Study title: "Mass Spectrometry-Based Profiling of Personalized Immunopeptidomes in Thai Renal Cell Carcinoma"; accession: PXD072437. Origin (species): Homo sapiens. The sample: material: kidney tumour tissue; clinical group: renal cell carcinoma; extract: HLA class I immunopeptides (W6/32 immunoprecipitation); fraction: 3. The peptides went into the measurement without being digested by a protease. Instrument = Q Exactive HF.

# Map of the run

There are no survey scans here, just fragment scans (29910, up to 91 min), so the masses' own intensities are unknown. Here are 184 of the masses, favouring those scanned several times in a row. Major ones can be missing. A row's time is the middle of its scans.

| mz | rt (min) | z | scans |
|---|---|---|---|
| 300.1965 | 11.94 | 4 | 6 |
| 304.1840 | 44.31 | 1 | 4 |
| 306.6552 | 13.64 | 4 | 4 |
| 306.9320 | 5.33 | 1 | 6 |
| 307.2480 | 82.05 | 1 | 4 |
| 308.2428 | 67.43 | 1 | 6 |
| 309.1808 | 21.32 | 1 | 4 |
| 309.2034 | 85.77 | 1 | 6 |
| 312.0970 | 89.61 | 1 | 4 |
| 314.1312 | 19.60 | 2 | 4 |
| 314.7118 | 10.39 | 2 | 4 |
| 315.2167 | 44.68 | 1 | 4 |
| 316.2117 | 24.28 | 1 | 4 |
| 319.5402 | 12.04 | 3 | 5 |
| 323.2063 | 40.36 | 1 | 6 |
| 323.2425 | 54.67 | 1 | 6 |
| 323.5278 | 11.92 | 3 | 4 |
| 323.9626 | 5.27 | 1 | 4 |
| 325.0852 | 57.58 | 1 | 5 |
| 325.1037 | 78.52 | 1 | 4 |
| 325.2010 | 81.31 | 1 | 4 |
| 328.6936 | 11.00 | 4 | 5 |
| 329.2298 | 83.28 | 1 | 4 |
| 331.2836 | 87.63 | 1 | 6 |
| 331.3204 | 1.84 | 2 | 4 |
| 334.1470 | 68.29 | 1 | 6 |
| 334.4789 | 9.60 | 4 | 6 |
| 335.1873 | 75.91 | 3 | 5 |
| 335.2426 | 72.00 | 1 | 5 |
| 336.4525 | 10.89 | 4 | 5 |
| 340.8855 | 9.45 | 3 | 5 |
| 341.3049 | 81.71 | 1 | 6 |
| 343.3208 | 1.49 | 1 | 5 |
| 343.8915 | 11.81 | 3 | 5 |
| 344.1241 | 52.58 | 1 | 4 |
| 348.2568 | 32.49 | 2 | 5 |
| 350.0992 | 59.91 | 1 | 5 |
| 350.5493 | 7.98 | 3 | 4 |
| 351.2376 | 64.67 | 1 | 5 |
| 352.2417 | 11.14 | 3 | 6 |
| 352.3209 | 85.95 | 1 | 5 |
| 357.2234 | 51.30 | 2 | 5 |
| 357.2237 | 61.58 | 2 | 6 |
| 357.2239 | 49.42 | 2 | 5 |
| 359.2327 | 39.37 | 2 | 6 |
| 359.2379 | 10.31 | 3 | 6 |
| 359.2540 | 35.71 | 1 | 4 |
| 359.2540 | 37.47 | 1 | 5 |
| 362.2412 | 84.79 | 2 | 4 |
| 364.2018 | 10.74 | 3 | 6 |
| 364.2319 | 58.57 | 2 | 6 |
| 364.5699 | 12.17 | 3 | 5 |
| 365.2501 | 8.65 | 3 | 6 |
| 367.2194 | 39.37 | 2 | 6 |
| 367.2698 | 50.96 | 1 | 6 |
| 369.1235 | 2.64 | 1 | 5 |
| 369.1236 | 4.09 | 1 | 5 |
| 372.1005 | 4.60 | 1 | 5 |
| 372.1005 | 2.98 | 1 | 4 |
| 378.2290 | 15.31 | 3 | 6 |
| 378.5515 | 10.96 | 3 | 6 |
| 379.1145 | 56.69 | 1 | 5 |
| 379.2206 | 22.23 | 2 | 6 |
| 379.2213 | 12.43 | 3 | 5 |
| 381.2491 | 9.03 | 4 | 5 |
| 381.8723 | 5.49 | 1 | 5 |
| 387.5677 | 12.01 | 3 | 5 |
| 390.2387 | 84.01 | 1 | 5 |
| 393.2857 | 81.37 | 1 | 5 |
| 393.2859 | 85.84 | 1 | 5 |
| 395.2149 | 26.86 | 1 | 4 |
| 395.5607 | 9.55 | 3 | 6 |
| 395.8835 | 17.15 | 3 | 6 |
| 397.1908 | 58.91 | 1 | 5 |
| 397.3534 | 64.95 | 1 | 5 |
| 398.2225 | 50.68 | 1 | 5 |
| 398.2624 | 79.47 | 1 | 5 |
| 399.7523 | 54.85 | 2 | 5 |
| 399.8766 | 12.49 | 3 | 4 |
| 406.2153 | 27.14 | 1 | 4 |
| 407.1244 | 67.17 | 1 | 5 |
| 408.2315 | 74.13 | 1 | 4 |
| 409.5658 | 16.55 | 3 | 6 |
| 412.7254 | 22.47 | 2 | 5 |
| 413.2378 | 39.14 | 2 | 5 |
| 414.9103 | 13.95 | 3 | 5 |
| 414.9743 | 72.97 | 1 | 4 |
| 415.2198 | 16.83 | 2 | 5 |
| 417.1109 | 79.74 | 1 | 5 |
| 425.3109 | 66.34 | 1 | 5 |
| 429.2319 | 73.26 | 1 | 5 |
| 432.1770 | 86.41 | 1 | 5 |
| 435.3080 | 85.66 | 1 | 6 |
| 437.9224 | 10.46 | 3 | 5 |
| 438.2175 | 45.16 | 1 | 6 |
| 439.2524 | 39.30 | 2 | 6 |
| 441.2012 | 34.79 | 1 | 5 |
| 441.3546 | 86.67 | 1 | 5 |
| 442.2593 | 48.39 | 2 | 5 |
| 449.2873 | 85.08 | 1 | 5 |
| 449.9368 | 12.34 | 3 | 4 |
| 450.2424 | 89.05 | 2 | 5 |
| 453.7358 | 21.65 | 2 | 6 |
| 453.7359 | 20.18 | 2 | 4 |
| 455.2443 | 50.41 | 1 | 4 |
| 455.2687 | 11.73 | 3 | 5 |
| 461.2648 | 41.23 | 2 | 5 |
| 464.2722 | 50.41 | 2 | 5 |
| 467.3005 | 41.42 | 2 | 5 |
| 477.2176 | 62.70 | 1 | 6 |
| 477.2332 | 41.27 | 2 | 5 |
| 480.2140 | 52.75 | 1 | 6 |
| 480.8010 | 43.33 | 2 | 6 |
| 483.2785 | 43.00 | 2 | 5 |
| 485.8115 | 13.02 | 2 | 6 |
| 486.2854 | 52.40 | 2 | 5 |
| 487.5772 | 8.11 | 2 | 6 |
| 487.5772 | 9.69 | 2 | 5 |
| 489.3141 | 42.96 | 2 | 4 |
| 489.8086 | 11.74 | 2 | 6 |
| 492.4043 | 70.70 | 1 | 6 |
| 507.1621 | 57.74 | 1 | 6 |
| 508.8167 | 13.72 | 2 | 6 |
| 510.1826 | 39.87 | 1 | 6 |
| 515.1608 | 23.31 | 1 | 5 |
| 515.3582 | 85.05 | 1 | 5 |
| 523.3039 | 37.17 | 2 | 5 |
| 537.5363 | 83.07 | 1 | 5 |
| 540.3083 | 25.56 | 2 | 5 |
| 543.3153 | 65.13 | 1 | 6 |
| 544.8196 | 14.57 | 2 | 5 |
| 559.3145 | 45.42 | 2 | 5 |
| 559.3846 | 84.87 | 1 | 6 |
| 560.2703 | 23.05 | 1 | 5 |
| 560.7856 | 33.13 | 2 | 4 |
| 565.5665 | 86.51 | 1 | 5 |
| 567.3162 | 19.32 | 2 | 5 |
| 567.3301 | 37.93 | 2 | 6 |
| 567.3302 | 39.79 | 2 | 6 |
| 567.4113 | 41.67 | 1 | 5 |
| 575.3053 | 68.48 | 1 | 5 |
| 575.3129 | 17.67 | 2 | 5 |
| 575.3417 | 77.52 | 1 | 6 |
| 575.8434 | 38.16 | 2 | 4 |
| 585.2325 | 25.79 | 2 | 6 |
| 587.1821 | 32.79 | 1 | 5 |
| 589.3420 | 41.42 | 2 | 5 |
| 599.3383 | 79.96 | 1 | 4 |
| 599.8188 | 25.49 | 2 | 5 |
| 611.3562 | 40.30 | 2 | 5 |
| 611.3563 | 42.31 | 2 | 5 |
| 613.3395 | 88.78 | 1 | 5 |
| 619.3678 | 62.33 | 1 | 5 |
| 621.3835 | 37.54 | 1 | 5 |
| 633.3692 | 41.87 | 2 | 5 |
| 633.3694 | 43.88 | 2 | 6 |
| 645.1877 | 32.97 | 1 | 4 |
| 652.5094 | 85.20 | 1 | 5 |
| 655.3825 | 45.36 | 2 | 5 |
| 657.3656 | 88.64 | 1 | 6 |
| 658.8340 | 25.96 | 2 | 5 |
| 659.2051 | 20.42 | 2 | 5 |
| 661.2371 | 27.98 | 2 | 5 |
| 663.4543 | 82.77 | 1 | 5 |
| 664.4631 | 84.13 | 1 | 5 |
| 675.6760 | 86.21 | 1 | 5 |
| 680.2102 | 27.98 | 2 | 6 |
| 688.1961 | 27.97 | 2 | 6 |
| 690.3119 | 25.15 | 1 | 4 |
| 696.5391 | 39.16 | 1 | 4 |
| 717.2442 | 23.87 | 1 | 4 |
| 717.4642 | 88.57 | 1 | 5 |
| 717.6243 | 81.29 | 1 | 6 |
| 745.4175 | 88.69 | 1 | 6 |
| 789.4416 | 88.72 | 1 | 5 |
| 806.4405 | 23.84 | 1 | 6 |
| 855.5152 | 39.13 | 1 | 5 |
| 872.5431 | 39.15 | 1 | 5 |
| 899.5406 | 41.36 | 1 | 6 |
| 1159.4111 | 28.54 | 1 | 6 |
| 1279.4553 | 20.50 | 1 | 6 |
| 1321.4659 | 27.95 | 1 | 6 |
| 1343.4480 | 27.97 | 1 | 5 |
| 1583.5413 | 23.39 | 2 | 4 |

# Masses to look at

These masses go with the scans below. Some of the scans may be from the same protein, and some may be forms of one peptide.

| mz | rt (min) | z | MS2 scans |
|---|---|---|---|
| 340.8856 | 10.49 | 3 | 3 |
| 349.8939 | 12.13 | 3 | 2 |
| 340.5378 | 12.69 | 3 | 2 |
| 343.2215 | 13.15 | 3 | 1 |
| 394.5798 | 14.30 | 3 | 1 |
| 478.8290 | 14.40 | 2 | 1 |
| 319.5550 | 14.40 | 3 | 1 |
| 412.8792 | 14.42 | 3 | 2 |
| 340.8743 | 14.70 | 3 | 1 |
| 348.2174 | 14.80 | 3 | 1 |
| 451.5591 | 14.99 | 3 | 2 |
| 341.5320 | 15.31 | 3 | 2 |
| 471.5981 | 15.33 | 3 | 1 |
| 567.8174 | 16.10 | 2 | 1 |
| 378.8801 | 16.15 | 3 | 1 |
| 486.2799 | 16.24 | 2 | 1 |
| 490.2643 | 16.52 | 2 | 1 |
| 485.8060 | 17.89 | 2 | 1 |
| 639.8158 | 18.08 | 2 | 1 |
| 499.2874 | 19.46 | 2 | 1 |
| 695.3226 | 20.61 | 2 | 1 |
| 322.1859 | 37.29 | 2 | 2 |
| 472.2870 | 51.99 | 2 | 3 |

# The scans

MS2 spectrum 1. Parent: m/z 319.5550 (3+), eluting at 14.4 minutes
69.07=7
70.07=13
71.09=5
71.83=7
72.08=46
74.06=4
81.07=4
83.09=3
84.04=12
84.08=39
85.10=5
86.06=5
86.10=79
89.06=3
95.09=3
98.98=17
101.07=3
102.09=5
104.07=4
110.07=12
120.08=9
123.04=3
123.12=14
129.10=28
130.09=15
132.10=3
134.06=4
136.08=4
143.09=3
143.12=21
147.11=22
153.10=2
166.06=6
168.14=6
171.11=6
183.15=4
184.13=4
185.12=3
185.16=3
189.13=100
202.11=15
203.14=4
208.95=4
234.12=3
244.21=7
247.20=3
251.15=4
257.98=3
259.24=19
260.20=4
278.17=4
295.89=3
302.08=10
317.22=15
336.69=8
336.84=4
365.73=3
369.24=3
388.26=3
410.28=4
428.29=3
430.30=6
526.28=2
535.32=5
Best match: KVLSVIGLK
Est. probability: 98%
Explained peaks:
y1: 147.11
y1++: 74.06
y2: 260.20
y3: 317.22
y4: 430.30
b4: 428.29
y1-H2O: 129.10
y1-NH3: 130.09
b4-H2O: 410.28
V immonium: 72.08
K-NH3 immonium: 84.08
L/I immonium: 86.10

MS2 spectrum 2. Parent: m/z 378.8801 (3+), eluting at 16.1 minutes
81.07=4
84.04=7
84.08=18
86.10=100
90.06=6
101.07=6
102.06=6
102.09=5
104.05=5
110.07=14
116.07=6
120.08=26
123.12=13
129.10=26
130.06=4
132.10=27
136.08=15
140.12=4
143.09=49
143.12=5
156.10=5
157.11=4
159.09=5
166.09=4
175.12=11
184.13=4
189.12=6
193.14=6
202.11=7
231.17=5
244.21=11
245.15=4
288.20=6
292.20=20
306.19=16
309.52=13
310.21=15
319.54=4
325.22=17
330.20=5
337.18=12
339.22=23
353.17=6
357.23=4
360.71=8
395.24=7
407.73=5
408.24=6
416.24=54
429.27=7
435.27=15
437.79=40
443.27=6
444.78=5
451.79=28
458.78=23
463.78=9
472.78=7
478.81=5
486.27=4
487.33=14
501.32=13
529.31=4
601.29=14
Best match: RTVEDVFLR
Est. probability: 99%
Explained peaks:
y1: 175.12
y2: 288.20
y3: 435.27
b3: 357.23
b4: 486.27
b5: 601.29
y1-H2O: 157.11
b3-H2O: 339.22
E-H2O immonium: 84.04
L/I immonium: 86.10
E immonium: 102.06
F immonium: 120.08

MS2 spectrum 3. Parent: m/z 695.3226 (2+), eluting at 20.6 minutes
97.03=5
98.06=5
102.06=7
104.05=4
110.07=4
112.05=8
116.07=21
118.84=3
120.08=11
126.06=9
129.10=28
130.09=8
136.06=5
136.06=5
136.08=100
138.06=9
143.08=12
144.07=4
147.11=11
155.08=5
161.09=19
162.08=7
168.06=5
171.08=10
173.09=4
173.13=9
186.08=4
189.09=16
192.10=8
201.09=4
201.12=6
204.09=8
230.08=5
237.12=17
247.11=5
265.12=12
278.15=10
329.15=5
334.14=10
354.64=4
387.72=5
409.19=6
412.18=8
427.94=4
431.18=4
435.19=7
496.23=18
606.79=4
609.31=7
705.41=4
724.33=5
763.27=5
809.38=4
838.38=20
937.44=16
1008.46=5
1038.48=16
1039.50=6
Best match: STYTVNDLSMMK
Est. probability: 99%
Explained peaks:
y1: 147.11
y2: 278.15
y3: 409.19
y4: 496.23
y5: 609.31
y6: 724.33
y7: 838.38
y8: 937.44
y9: 1038.48
b2: 189.09
y1-H2O: 129.10
y1-NH3: 130.09
b2-H2O: 171.08
b3-H2O: 334.14
b4-H2O: 435.19
a2: 161.09
int(TV-CO): 173.13
int(TV): 201.12
int(ND): 230.08
int(TY-CO): 237.12
int(TY-H2O): 247.11
int(TY): 265.12
int(VND): 329.15
M immonium: 104.05
Y immonium: 136.08

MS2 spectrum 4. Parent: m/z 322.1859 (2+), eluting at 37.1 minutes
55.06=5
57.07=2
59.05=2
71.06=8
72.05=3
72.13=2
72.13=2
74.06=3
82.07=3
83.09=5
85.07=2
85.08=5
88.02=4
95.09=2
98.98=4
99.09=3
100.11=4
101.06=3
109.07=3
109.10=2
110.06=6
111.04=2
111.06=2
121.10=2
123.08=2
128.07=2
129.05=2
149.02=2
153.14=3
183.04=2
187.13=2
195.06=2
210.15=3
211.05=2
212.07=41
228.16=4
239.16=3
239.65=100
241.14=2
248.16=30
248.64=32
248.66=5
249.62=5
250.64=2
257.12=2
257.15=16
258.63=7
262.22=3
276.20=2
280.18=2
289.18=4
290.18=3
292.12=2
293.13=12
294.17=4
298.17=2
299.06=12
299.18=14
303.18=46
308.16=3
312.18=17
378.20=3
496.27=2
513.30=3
Best match: not identified

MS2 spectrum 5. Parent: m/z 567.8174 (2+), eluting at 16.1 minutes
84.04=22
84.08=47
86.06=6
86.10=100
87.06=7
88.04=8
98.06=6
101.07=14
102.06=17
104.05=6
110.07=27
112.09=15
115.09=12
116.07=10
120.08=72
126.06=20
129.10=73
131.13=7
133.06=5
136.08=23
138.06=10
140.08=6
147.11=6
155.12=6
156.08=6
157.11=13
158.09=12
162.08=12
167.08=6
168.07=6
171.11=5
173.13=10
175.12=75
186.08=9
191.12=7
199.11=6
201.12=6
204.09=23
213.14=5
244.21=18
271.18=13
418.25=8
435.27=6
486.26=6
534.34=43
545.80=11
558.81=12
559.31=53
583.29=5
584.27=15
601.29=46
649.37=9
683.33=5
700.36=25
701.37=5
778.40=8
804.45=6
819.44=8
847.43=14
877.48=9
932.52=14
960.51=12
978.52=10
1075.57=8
Same neutral mass as scan 2, in a different charge state and at about the same time. Recurring here: that scan's b4, b5, y1 and y3.
Best match: RTVEDVFLR
Est. probability: 99%
Explained peaks:
y1: 175.12
y3: 435.27
y4: 534.34
y5: 649.37
y6: 778.40
y7: 877.48
y8: 978.52
b4: 486.26
b5: 601.29
b6: 700.36
b7: 847.43
b8: 960.51
y1-H2O: 157.11
y1-NH3: 158.09
y2-NH3: 271.18
y3-NH3: 418.25
b5-H2O: 583.29
b5-NH3: 584.27
b6-NH3: 683.33
a7: 819.44
a8: 932.52
p-H2O++: 558.81
p-NH3++: 559.31
int(TV-CO): 173.13
int(TV): 201.12
E-H2O immonium: 84.04
L/I immonium: 86.10
D immonium: 88.04
E immonium: 102.06
R-NH3 immonium: 112.09
F immonium: 120.08

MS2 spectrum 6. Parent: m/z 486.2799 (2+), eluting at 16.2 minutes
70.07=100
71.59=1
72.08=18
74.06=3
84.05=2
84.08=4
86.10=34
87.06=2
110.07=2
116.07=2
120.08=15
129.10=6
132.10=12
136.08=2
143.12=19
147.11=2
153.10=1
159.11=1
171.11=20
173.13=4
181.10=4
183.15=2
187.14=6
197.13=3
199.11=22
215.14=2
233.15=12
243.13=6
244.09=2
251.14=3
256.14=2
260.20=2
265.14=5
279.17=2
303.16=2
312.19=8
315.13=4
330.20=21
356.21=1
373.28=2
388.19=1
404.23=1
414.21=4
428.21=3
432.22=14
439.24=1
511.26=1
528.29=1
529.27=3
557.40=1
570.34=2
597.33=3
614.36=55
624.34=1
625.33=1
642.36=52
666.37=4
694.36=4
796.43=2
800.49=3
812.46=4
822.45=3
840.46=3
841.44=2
Best match: RSSTPLPTI
Est. probability: 99%
Explained peaks:
y1: 132.10
y2: 233.15
y3: 330.20
b4: 432.22
b5: 529.27
b5++: 265.14
b6: 642.36
b8: 840.46
y2-H2O: 215.14
y3-H2O: 312.19
b4-H2O: 414.21
b5-H2O: 511.26
b5-H2O++: 256.14
b6-H2O: 624.34
b6-NH3: 625.33
b8-H2O: 822.45
a4: 404.23
a6: 614.36
a8: 812.46
int(TP-CO): 171.11
int(TP-H2O): 181.10
int(TP): 199.11
P immonium: 70.07
T immonium: 74.06
L/I immonium: 86.10

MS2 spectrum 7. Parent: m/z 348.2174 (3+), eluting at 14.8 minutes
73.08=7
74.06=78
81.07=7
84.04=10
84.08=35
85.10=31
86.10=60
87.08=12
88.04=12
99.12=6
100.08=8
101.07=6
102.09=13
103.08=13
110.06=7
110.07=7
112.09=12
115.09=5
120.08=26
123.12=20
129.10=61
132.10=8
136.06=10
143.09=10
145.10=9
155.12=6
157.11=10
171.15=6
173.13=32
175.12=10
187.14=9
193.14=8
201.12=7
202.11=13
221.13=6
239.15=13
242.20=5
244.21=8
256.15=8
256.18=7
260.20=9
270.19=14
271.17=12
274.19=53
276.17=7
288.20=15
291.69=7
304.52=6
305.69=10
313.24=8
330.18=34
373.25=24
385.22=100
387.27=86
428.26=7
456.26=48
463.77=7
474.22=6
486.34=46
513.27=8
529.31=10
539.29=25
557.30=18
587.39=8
Best match: RIDATVVRI
Est. probability: 99%
Explained peaks:
y1: 132.10
y2: 288.20
y3: 387.27
y4: 486.34
y5: 587.39
b2: 270.19
b3: 385.22
b4: 456.26
b5: 557.30
y2-NH3: 271.17
b5-H2O: 539.29
a2: 242.20
a4: 428.26
a5: 529.31
T immonium: 74.06
L/I immonium: 86.10
D immonium: 88.04
R-NH3 immonium: 112.09

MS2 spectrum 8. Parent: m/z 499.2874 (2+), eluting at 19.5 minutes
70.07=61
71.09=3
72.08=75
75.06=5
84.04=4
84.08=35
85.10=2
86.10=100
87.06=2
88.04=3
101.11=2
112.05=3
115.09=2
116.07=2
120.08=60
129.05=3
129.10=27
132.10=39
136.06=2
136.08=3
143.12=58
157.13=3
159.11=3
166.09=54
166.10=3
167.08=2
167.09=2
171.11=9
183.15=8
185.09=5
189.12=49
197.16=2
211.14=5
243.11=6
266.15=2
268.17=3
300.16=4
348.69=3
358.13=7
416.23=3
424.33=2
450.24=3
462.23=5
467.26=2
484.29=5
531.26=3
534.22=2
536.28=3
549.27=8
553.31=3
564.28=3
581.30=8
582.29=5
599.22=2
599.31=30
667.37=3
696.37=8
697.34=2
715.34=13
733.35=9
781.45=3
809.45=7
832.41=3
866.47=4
Best match: KINQDPLGI
Est. probability: 99%
Explained peaks:
y1: 132.10
y2: 189.12
b4: 484.29
b5: 599.31
b5++: 300.16
b6: 696.37
b6++: 348.69
b7: 809.45
b8: 866.47
y2-H2O: 171.11
b4-NH3: 467.26
b5-H2O: 581.30
b5-NH3: 582.29
a1: 101.11
a7: 781.45
int(PL-CO): 183.15
int(PL): 211.14
int(NQ): 243.11
int(PLG): 268.17
int(NQD): 358.13
P immonium: 70.07
Q-NH3 immonium: 84.04
K-NH3 immonium: 84.08
L/I immonium: 86.10
N immonium: 87.06
D immonium: 88.04

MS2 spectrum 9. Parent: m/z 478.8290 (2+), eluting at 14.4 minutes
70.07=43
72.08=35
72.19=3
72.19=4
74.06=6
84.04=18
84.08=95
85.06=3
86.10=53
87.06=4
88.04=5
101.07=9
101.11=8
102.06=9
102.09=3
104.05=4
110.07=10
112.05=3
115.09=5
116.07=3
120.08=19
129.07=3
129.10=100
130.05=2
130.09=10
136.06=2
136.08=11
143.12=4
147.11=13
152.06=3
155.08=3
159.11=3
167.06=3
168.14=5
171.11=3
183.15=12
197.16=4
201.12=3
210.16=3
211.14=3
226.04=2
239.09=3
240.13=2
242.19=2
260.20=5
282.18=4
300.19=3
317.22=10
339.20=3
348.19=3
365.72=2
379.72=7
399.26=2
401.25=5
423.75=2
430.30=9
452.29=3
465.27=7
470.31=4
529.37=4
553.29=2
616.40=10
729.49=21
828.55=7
Same neutral mass as scan 1, at another charge and at about the same time. The peaks in common include that scan's y1, y2, y3 and y4.
Best match: KVLSVIGLK
Est. probability: 99%
Explained peaks:
y1: 147.11
y2: 260.20
y3: 317.22
y4: 430.30
y5: 529.37
y6: 616.40
y7: 729.49
y8: 828.55
y1-H2O: 129.10
y1-NH3: 130.09
y2-H2O: 242.19
y3-NH3: 300.19
b2-H2O: 210.16
b2-NH3: 211.14
a1: 101.11
int(VLSV): 399.26
V immonium: 72.08
K-NH3 immonium: 84.08
L/I immonium: 86.10

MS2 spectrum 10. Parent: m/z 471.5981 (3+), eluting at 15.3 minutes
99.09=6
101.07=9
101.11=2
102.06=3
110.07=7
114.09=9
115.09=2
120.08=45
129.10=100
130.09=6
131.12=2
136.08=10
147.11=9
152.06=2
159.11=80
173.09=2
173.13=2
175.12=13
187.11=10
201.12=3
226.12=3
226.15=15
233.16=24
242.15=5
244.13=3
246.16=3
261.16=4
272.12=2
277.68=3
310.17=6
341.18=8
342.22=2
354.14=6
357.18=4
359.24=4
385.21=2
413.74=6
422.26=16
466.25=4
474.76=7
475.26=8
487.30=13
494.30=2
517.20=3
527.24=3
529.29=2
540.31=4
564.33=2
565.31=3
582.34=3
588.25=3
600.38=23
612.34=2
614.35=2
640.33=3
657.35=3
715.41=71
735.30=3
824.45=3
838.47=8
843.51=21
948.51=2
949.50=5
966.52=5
Best match: SVFIQTDKALYK
Est. probability: 99%
Explained peaks:
y1: 147.11
y2: 310.17
y4: 494.30
y7: 838.47
y8: 966.52
y9++: 540.31
b2: 187.11
y1-H2O: 129.10
y1-NH3: 130.09
y8-H2O: 948.51
y8-NH3: 949.50
y8-H2O++: 474.76
y8-NH3++: 475.26
a2: 159.11
Q immonium: 101.07
K immonium: 101.11
F immonium: 120.08
Y immonium: 136.08

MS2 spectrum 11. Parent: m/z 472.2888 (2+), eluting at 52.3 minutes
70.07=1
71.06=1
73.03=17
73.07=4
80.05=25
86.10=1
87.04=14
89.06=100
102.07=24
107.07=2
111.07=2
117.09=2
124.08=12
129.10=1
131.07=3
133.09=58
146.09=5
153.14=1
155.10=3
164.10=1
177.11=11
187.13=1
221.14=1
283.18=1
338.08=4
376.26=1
Best match: unknown

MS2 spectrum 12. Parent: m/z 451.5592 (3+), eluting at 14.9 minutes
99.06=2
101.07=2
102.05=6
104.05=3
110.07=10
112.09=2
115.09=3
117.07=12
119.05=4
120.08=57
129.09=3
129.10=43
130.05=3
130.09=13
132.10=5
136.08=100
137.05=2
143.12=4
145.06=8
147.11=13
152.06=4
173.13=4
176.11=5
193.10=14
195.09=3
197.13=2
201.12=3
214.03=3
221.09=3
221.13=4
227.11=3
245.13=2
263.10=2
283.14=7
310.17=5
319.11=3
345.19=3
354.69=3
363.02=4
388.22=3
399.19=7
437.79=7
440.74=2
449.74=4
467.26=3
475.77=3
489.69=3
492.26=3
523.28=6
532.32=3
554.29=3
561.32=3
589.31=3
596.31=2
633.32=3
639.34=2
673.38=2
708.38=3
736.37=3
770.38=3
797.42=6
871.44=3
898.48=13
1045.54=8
Best match: SGYFTSRPFYK
Est. probability: 99%
Explained peaks:
y1: 147.11
y2: 310.17
y4: 554.29
y6: 797.42
y7: 898.48
y7++: 449.74
y8: 1045.54
y8++: 523.28
y10++: 633.32
b2: 145.06
y1-H2O: 129.10
y1-NH3: 130.09
y7-H2O++: 440.74
a2: 117.07
int(GY-CO): 193.10
int(GY): 221.09
int(PF): 245.13
int(TSR): 345.19
int(FTSR): 492.26
R-NH3 immonium: 112.09
F immonium: 120.08
Y immonium: 136.08

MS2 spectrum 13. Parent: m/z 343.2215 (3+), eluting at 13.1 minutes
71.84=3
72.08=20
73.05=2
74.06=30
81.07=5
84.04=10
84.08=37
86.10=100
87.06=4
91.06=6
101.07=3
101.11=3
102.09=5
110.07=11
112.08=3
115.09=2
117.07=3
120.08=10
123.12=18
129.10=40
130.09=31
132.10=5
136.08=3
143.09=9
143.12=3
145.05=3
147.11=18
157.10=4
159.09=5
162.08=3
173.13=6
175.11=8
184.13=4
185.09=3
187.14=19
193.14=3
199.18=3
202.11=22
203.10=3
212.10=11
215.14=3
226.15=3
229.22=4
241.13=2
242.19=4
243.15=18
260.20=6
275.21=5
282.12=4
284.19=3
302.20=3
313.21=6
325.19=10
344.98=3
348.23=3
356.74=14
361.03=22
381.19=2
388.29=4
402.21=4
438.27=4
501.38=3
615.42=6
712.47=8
Best match: TTLPNILKK
Est. probability: 99%
Explained peaks:
y1: 147.11
y1++: 74.06
y2: 275.21
y3: 388.29
y4: 501.38
y5: 615.42
y6: 712.47
y6++: 356.74
b2: 203.10
y1-H2O: 129.10
y1-NH3: 130.09
y6-NH3++: 348.23
b2-H2O: 185.09
a2: 175.11
int(LPN): 325.19
int(LPNI): 438.27
K-NH3 immonium: 84.08
L/I immonium: 86.10
N immonium: 87.06
K immonium: 101.11

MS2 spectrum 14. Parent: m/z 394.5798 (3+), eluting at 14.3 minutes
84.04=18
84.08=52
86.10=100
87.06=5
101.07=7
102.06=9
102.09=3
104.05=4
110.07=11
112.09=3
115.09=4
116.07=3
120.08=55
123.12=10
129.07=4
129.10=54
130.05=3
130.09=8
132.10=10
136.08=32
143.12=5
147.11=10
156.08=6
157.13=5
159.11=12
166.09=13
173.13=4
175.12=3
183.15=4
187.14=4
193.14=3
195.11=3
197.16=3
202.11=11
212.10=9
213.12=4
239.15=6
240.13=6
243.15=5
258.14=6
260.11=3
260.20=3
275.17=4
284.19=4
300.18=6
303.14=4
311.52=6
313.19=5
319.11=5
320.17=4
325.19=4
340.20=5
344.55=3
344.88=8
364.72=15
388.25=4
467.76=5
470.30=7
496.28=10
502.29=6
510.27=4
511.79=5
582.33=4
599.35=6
Best match: KVIELPNIQK
Est. probability: 99%
Explained peaks:
y1: 147.11
y2: 275.17
y3: 388.25
y4: 502.29
y5: 599.35
y5++: 300.18
b4: 470.30
y1-H2O: 129.10
y1-NH3: 130.09
y2-NH3: 258.14
y5-NH3: 582.33
int(LPN): 325.19
E-H2O immonium: 84.04
K-NH3 immonium: 84.08
L/I immonium: 86.10
N immonium: 87.06
Q immonium: 101.07
E immonium: 102.06

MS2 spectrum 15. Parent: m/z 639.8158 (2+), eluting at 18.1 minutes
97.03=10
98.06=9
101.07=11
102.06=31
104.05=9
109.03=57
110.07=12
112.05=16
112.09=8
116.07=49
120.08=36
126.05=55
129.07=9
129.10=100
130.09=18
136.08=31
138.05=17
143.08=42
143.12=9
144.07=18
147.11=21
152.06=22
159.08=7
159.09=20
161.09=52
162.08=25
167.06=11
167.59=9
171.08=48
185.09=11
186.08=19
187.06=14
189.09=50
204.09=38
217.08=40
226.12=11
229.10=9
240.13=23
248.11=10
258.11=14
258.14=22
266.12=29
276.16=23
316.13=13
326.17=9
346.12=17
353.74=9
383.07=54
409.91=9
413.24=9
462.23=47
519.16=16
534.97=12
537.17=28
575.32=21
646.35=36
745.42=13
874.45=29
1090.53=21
Best match: STSEEVALWEK
Est. probability: 99%
Explained peaks:
y1: 147.11
y2: 276.16
y3: 462.23
y4: 575.32
y5: 646.35
y6: 745.42
y7: 874.45
y9: 1090.53
b2: 189.09
y1-H2O: 129.10
y1-NH3: 130.09
y2-H2O: 258.14
b2-H2O: 171.08
b3-H2O: 258.11
a2: 161.09
int(SEE): 346.12
int(EVAL): 413.24
E immonium: 102.06
W immonium: 159.09

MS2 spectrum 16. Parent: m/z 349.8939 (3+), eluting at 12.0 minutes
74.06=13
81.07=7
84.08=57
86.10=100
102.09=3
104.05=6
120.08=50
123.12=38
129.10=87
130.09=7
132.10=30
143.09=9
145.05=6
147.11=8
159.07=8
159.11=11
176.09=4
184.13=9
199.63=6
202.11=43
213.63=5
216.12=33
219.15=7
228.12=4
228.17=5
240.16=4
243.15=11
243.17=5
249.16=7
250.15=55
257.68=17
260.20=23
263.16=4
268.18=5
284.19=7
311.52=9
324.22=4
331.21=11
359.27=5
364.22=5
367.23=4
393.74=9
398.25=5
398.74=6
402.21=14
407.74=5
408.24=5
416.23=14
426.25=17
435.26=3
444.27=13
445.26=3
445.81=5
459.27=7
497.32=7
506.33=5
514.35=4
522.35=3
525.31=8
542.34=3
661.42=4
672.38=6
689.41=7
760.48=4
Best match: KRASVFVKL
Est. probability: 90%
Explained peaks:
y1: 132.10
y2: 260.20
y3: 359.27
y4: 506.33
b5: 542.34
b6: 689.41
y2-NH3: 243.17
b2-NH3: 268.18
b4-NH3: 426.25
b4-NH3++: 213.63
b5-NH3: 525.31
b5-NH3++: 263.16
b6-NH3: 672.38
a5: 514.35
a6: 661.42
K-NH3 immonium: 84.08
L/I immonium: 86.10
F immonium: 120.08

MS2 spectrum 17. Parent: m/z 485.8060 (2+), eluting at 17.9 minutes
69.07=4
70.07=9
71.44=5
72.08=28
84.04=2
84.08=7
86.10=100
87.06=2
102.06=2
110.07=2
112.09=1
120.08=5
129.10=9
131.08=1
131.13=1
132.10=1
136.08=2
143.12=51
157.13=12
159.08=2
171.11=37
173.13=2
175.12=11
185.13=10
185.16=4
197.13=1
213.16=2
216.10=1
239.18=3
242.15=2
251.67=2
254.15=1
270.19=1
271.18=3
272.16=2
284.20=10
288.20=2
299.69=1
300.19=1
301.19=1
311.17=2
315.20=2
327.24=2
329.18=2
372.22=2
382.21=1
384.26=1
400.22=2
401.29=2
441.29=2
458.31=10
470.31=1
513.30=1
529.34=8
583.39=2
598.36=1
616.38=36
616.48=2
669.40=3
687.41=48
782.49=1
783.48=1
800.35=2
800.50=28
Best match: AVIASAGLLR
Est. probability: 99%
Explained peaks:
y1: 175.12
y2: 288.20
y3: 401.29
y4: 458.31
y5: 529.34
y6: 616.38
y7: 687.41
y8: 800.50
b2: 171.11
b3: 284.20
b6: 513.30
y2-H2O: 270.19
y2-NH3: 271.18
y3-NH3: 384.26
y4-NH3: 441.29
y6-H2O: 598.36
y6-H2O++: 299.69
y7-H2O: 669.40
y8-H2O: 782.49
a2: 143.12
int(AS-CO): 131.08
int(IA-CO): 157.13
int(AS): 159.08
int(IA): 185.13
int(VI-CO): 185.16
int(VI): 213.16
int(SAG): 216.10
int(AGL): 242.15
int(IAS-H2O): 254.15
int(IAS): 272.16
int(SAGL): 329.18
V immonium: 72.08
L/I immonium: 86.10
R-NH3 immonium: 112.09
y8-H2O isotope: 783.48

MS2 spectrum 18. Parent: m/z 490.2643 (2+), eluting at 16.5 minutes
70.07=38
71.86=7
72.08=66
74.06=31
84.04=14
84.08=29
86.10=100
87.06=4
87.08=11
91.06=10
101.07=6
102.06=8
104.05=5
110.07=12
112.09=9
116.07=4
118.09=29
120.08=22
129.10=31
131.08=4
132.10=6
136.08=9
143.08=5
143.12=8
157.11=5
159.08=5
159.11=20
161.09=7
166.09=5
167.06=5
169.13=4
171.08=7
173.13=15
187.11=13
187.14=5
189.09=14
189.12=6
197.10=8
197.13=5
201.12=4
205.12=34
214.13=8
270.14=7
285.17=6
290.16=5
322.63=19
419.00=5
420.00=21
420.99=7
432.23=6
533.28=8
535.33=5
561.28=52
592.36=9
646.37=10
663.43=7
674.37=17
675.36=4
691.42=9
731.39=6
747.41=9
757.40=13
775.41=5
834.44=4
Best match: RQFEITSV
Est. probability: 99%
Explained peaks:
y1: 118.09
y2: 205.12
b2: 285.17
b3: 432.23
b4: 561.28
b5: 674.37
b6: 775.41
y2-H2O: 187.11
b6-H2O: 757.40
a4: 533.28
a5: 646.37
a6: 747.41
int(TS-CO): 161.09
int(TS-H2O): 171.08
int(TS): 189.09
V immonium: 72.08
T immonium: 74.06
E-H2O immonium: 84.04
L/I immonium: 86.10
Q immonium: 101.07
E immonium: 102.06
R-NH3 immonium: 112.09
F immonium: 120.08

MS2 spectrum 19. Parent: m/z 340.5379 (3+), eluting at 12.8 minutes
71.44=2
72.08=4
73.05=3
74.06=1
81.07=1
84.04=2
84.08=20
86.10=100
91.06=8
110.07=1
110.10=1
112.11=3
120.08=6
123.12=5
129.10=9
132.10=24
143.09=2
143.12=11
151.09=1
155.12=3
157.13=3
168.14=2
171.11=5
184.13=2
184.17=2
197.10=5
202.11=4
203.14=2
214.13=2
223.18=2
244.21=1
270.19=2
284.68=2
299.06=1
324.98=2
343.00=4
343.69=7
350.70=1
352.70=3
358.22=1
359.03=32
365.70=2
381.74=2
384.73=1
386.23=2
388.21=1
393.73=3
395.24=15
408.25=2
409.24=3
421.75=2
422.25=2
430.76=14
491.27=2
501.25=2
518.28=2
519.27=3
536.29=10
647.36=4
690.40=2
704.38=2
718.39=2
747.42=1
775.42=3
Best match: GRFGTKGLAI
Est. probability: 99%
Explained peaks:
y1: 132.10
y2: 203.14
b2: 214.13
b5: 519.27
b6: 647.36
b7: 704.38
b7++: 352.70
b8++: 409.24
b2-NH3: 197.10
b5-H2O: 501.25
b7-H2O++: 343.69
a5: 491.27
int(GL-CO): 143.12
int(GL): 171.11
T immonium: 74.06
K-NH3 immonium: 84.08
L/I immonium: 86.10
F immonium: 120.08

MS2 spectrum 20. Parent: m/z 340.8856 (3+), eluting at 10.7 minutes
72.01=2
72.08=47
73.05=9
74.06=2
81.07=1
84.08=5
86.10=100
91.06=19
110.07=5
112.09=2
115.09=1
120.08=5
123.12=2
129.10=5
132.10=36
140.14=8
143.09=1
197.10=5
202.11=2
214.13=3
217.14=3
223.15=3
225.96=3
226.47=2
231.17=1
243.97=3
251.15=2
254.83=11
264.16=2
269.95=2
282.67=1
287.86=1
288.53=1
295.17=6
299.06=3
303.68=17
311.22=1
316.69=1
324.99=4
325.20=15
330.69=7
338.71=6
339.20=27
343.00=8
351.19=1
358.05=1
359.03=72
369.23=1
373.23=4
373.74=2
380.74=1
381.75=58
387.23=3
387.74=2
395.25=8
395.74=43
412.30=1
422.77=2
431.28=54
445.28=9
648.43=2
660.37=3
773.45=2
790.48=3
Best match: GRHVRALVL
Est. probability: 99%
Explained peaks:
y1: 132.10
y2: 231.17
b2: 214.13
b3: 351.19
b5++: 303.68
b6++: 339.20
b7: 790.48
b7++: 395.74
b8++: 445.28
b2-NH3: 197.10
b5-NH3++: 295.17
b6-NH3: 660.37
b6-NH3++: 330.69
b7-NH3: 773.45
b7-NH3++: 387.23
V immonium: 72.08
L/I immonium: 86.10
H immonium: 110.07
R-NH3 immonium: 112.09

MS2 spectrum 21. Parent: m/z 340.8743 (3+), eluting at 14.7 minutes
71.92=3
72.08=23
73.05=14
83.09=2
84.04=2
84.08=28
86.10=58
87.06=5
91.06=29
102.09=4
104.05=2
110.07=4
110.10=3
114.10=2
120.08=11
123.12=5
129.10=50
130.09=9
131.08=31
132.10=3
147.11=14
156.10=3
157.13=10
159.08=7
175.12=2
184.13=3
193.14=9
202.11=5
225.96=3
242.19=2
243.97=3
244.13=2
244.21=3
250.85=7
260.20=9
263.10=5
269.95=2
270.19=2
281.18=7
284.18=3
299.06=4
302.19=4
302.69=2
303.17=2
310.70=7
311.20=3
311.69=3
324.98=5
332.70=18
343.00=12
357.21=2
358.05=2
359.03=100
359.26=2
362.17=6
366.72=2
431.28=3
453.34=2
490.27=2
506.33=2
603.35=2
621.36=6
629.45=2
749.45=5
Best match: SAIKDFVLK
Est. probability: 99%
Explained peaks:
y1: 147.11
y2: 260.20
y3: 359.26
y4: 506.33
y5: 621.36
y6: 749.45
b2: 159.08
y1-H2O: 129.10
y1-NH3: 130.09
y2-H2O: 242.19
y5-H2O: 603.35
y6-NH3++: 366.72
a2: 131.08
int(DFV): 362.17
int(KDFV): 490.27
V immonium: 72.08
K-NH3 immonium: 84.08
L/I immonium: 86.10
F immonium: 120.08

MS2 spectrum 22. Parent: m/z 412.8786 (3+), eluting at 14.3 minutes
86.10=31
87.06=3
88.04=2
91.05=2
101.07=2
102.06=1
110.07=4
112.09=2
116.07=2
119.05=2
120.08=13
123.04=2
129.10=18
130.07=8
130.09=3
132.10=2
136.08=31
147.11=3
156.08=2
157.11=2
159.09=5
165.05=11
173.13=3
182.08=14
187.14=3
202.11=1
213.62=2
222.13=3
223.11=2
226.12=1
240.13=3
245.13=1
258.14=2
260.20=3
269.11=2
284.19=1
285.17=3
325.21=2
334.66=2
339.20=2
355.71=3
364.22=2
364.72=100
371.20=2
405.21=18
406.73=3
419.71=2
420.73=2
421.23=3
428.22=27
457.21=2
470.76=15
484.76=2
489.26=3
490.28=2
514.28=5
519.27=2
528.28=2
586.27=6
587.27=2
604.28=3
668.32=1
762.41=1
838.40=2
Best match: RRNAWGNLSY
Est. probability: 98%
Explained peaks:
y1: 182.08
y2: 269.11
b2++: 157.11
b6++: 371.20
b7++: 428.22
b8++: 484.76
b9++: 528.28
b7-NH3: 838.40
b7-NH3++: 419.71
b9-H2O++: 519.27
L/I immonium: 86.10
N immonium: 87.06
R-NH3 immonium: 112.09
Y immonium: 136.08
W immonium: 159.09

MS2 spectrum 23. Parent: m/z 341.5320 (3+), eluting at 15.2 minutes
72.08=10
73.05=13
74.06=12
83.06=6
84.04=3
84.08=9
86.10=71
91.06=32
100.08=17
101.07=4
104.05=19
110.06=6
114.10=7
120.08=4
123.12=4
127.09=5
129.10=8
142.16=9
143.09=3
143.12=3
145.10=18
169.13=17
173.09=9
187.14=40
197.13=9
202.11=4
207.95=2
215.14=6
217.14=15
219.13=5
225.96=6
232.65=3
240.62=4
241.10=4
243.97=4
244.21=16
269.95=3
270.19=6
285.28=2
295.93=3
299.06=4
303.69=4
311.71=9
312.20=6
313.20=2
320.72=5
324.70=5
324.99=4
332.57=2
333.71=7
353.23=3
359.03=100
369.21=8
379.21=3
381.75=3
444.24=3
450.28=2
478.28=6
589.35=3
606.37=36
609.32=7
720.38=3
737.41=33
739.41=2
Best match: ATIMGVRFK
Est. probability: 99%
Explained peaks:
y1++: 74.06
y3: 450.28
y5: 606.37
y5++: 303.69
y6: 737.41
y6++: 369.21
b2: 173.09
y1-H2O: 129.10
y5-NH3: 589.35
y6-NH3: 720.38
a2: 145.10
int(GVR): 313.20
int(MGVR): 444.24
V immonium: 72.08
K-NH3 immonium: 84.08
L/I immonium: 86.10
M immonium: 104.05
F immonium: 120.08

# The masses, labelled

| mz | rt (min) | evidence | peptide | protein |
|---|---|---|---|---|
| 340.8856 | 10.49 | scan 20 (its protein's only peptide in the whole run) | GRHVRALVL | UBA1 (rests on one peptide) |
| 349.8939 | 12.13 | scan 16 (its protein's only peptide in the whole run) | KRASVFVKL | ST13P4 (or a close relative) (rests on one peptide) |
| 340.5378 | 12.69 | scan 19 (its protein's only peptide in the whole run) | GRFGTKGLAI | DDX39A (or a close relative) (rests on one peptide) |
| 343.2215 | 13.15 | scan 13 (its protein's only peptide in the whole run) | TTLPNILKK | PLB1 (rests on one peptide) |
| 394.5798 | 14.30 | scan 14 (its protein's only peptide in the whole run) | KVIELPNIQK | USP11 (rests on one peptide) |
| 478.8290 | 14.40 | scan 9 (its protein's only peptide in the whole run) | KVLSVIGLK | ALG8 (rests on one peptide) |
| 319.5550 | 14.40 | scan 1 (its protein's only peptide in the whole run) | KVLSVIGLK | ALG8 (rests on one peptide) |
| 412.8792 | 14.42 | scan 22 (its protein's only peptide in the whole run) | RRNAWGNLSY | FOXO3B (or a close relative) (rests on one peptide) |
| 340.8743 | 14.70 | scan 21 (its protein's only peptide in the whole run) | SAIKDFVLK | PDIA4 (rests on one peptide) |
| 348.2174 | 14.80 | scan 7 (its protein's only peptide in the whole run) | RIDATVVRI | CDCP1 (rests on one peptide) |
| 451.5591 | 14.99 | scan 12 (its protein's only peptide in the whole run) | SGYFTSRPFYK | MAN2A1 (rests on one peptide) |
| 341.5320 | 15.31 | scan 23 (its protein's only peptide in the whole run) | ATIMGVRFK | TMEM14A (rests on one peptide) |
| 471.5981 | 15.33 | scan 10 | SVFIQTDKALYK | CD109 |
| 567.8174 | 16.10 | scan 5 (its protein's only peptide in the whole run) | RTVEDVFLR | MRPS24 (rests on one peptide) |
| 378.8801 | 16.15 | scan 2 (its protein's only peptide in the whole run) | RTVEDVFLR | MRPS24 (rests on one peptide) |
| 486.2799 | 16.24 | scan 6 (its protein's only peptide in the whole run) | RSSTPLPTI | TMPO (rests on one peptide) |
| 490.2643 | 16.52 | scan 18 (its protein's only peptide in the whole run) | RQFEITSV | SVIL (rests on one peptide) |
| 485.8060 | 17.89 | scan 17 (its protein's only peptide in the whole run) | AVIASAGLLR | NSUN5 (rests on one peptide) |
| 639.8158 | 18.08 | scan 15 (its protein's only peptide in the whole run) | STSEEVALWEK | SYTL2 (rests on one peptide) |
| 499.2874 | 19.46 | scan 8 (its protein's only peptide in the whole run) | KINQDPLGI | NAGA (rests on one peptide) |
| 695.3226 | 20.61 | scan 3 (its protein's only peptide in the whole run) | STYTVNDLSMMK | CARNMT1 (rests on one peptide) |
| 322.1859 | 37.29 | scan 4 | unassigned | - |
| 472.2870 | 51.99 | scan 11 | unassigned | - |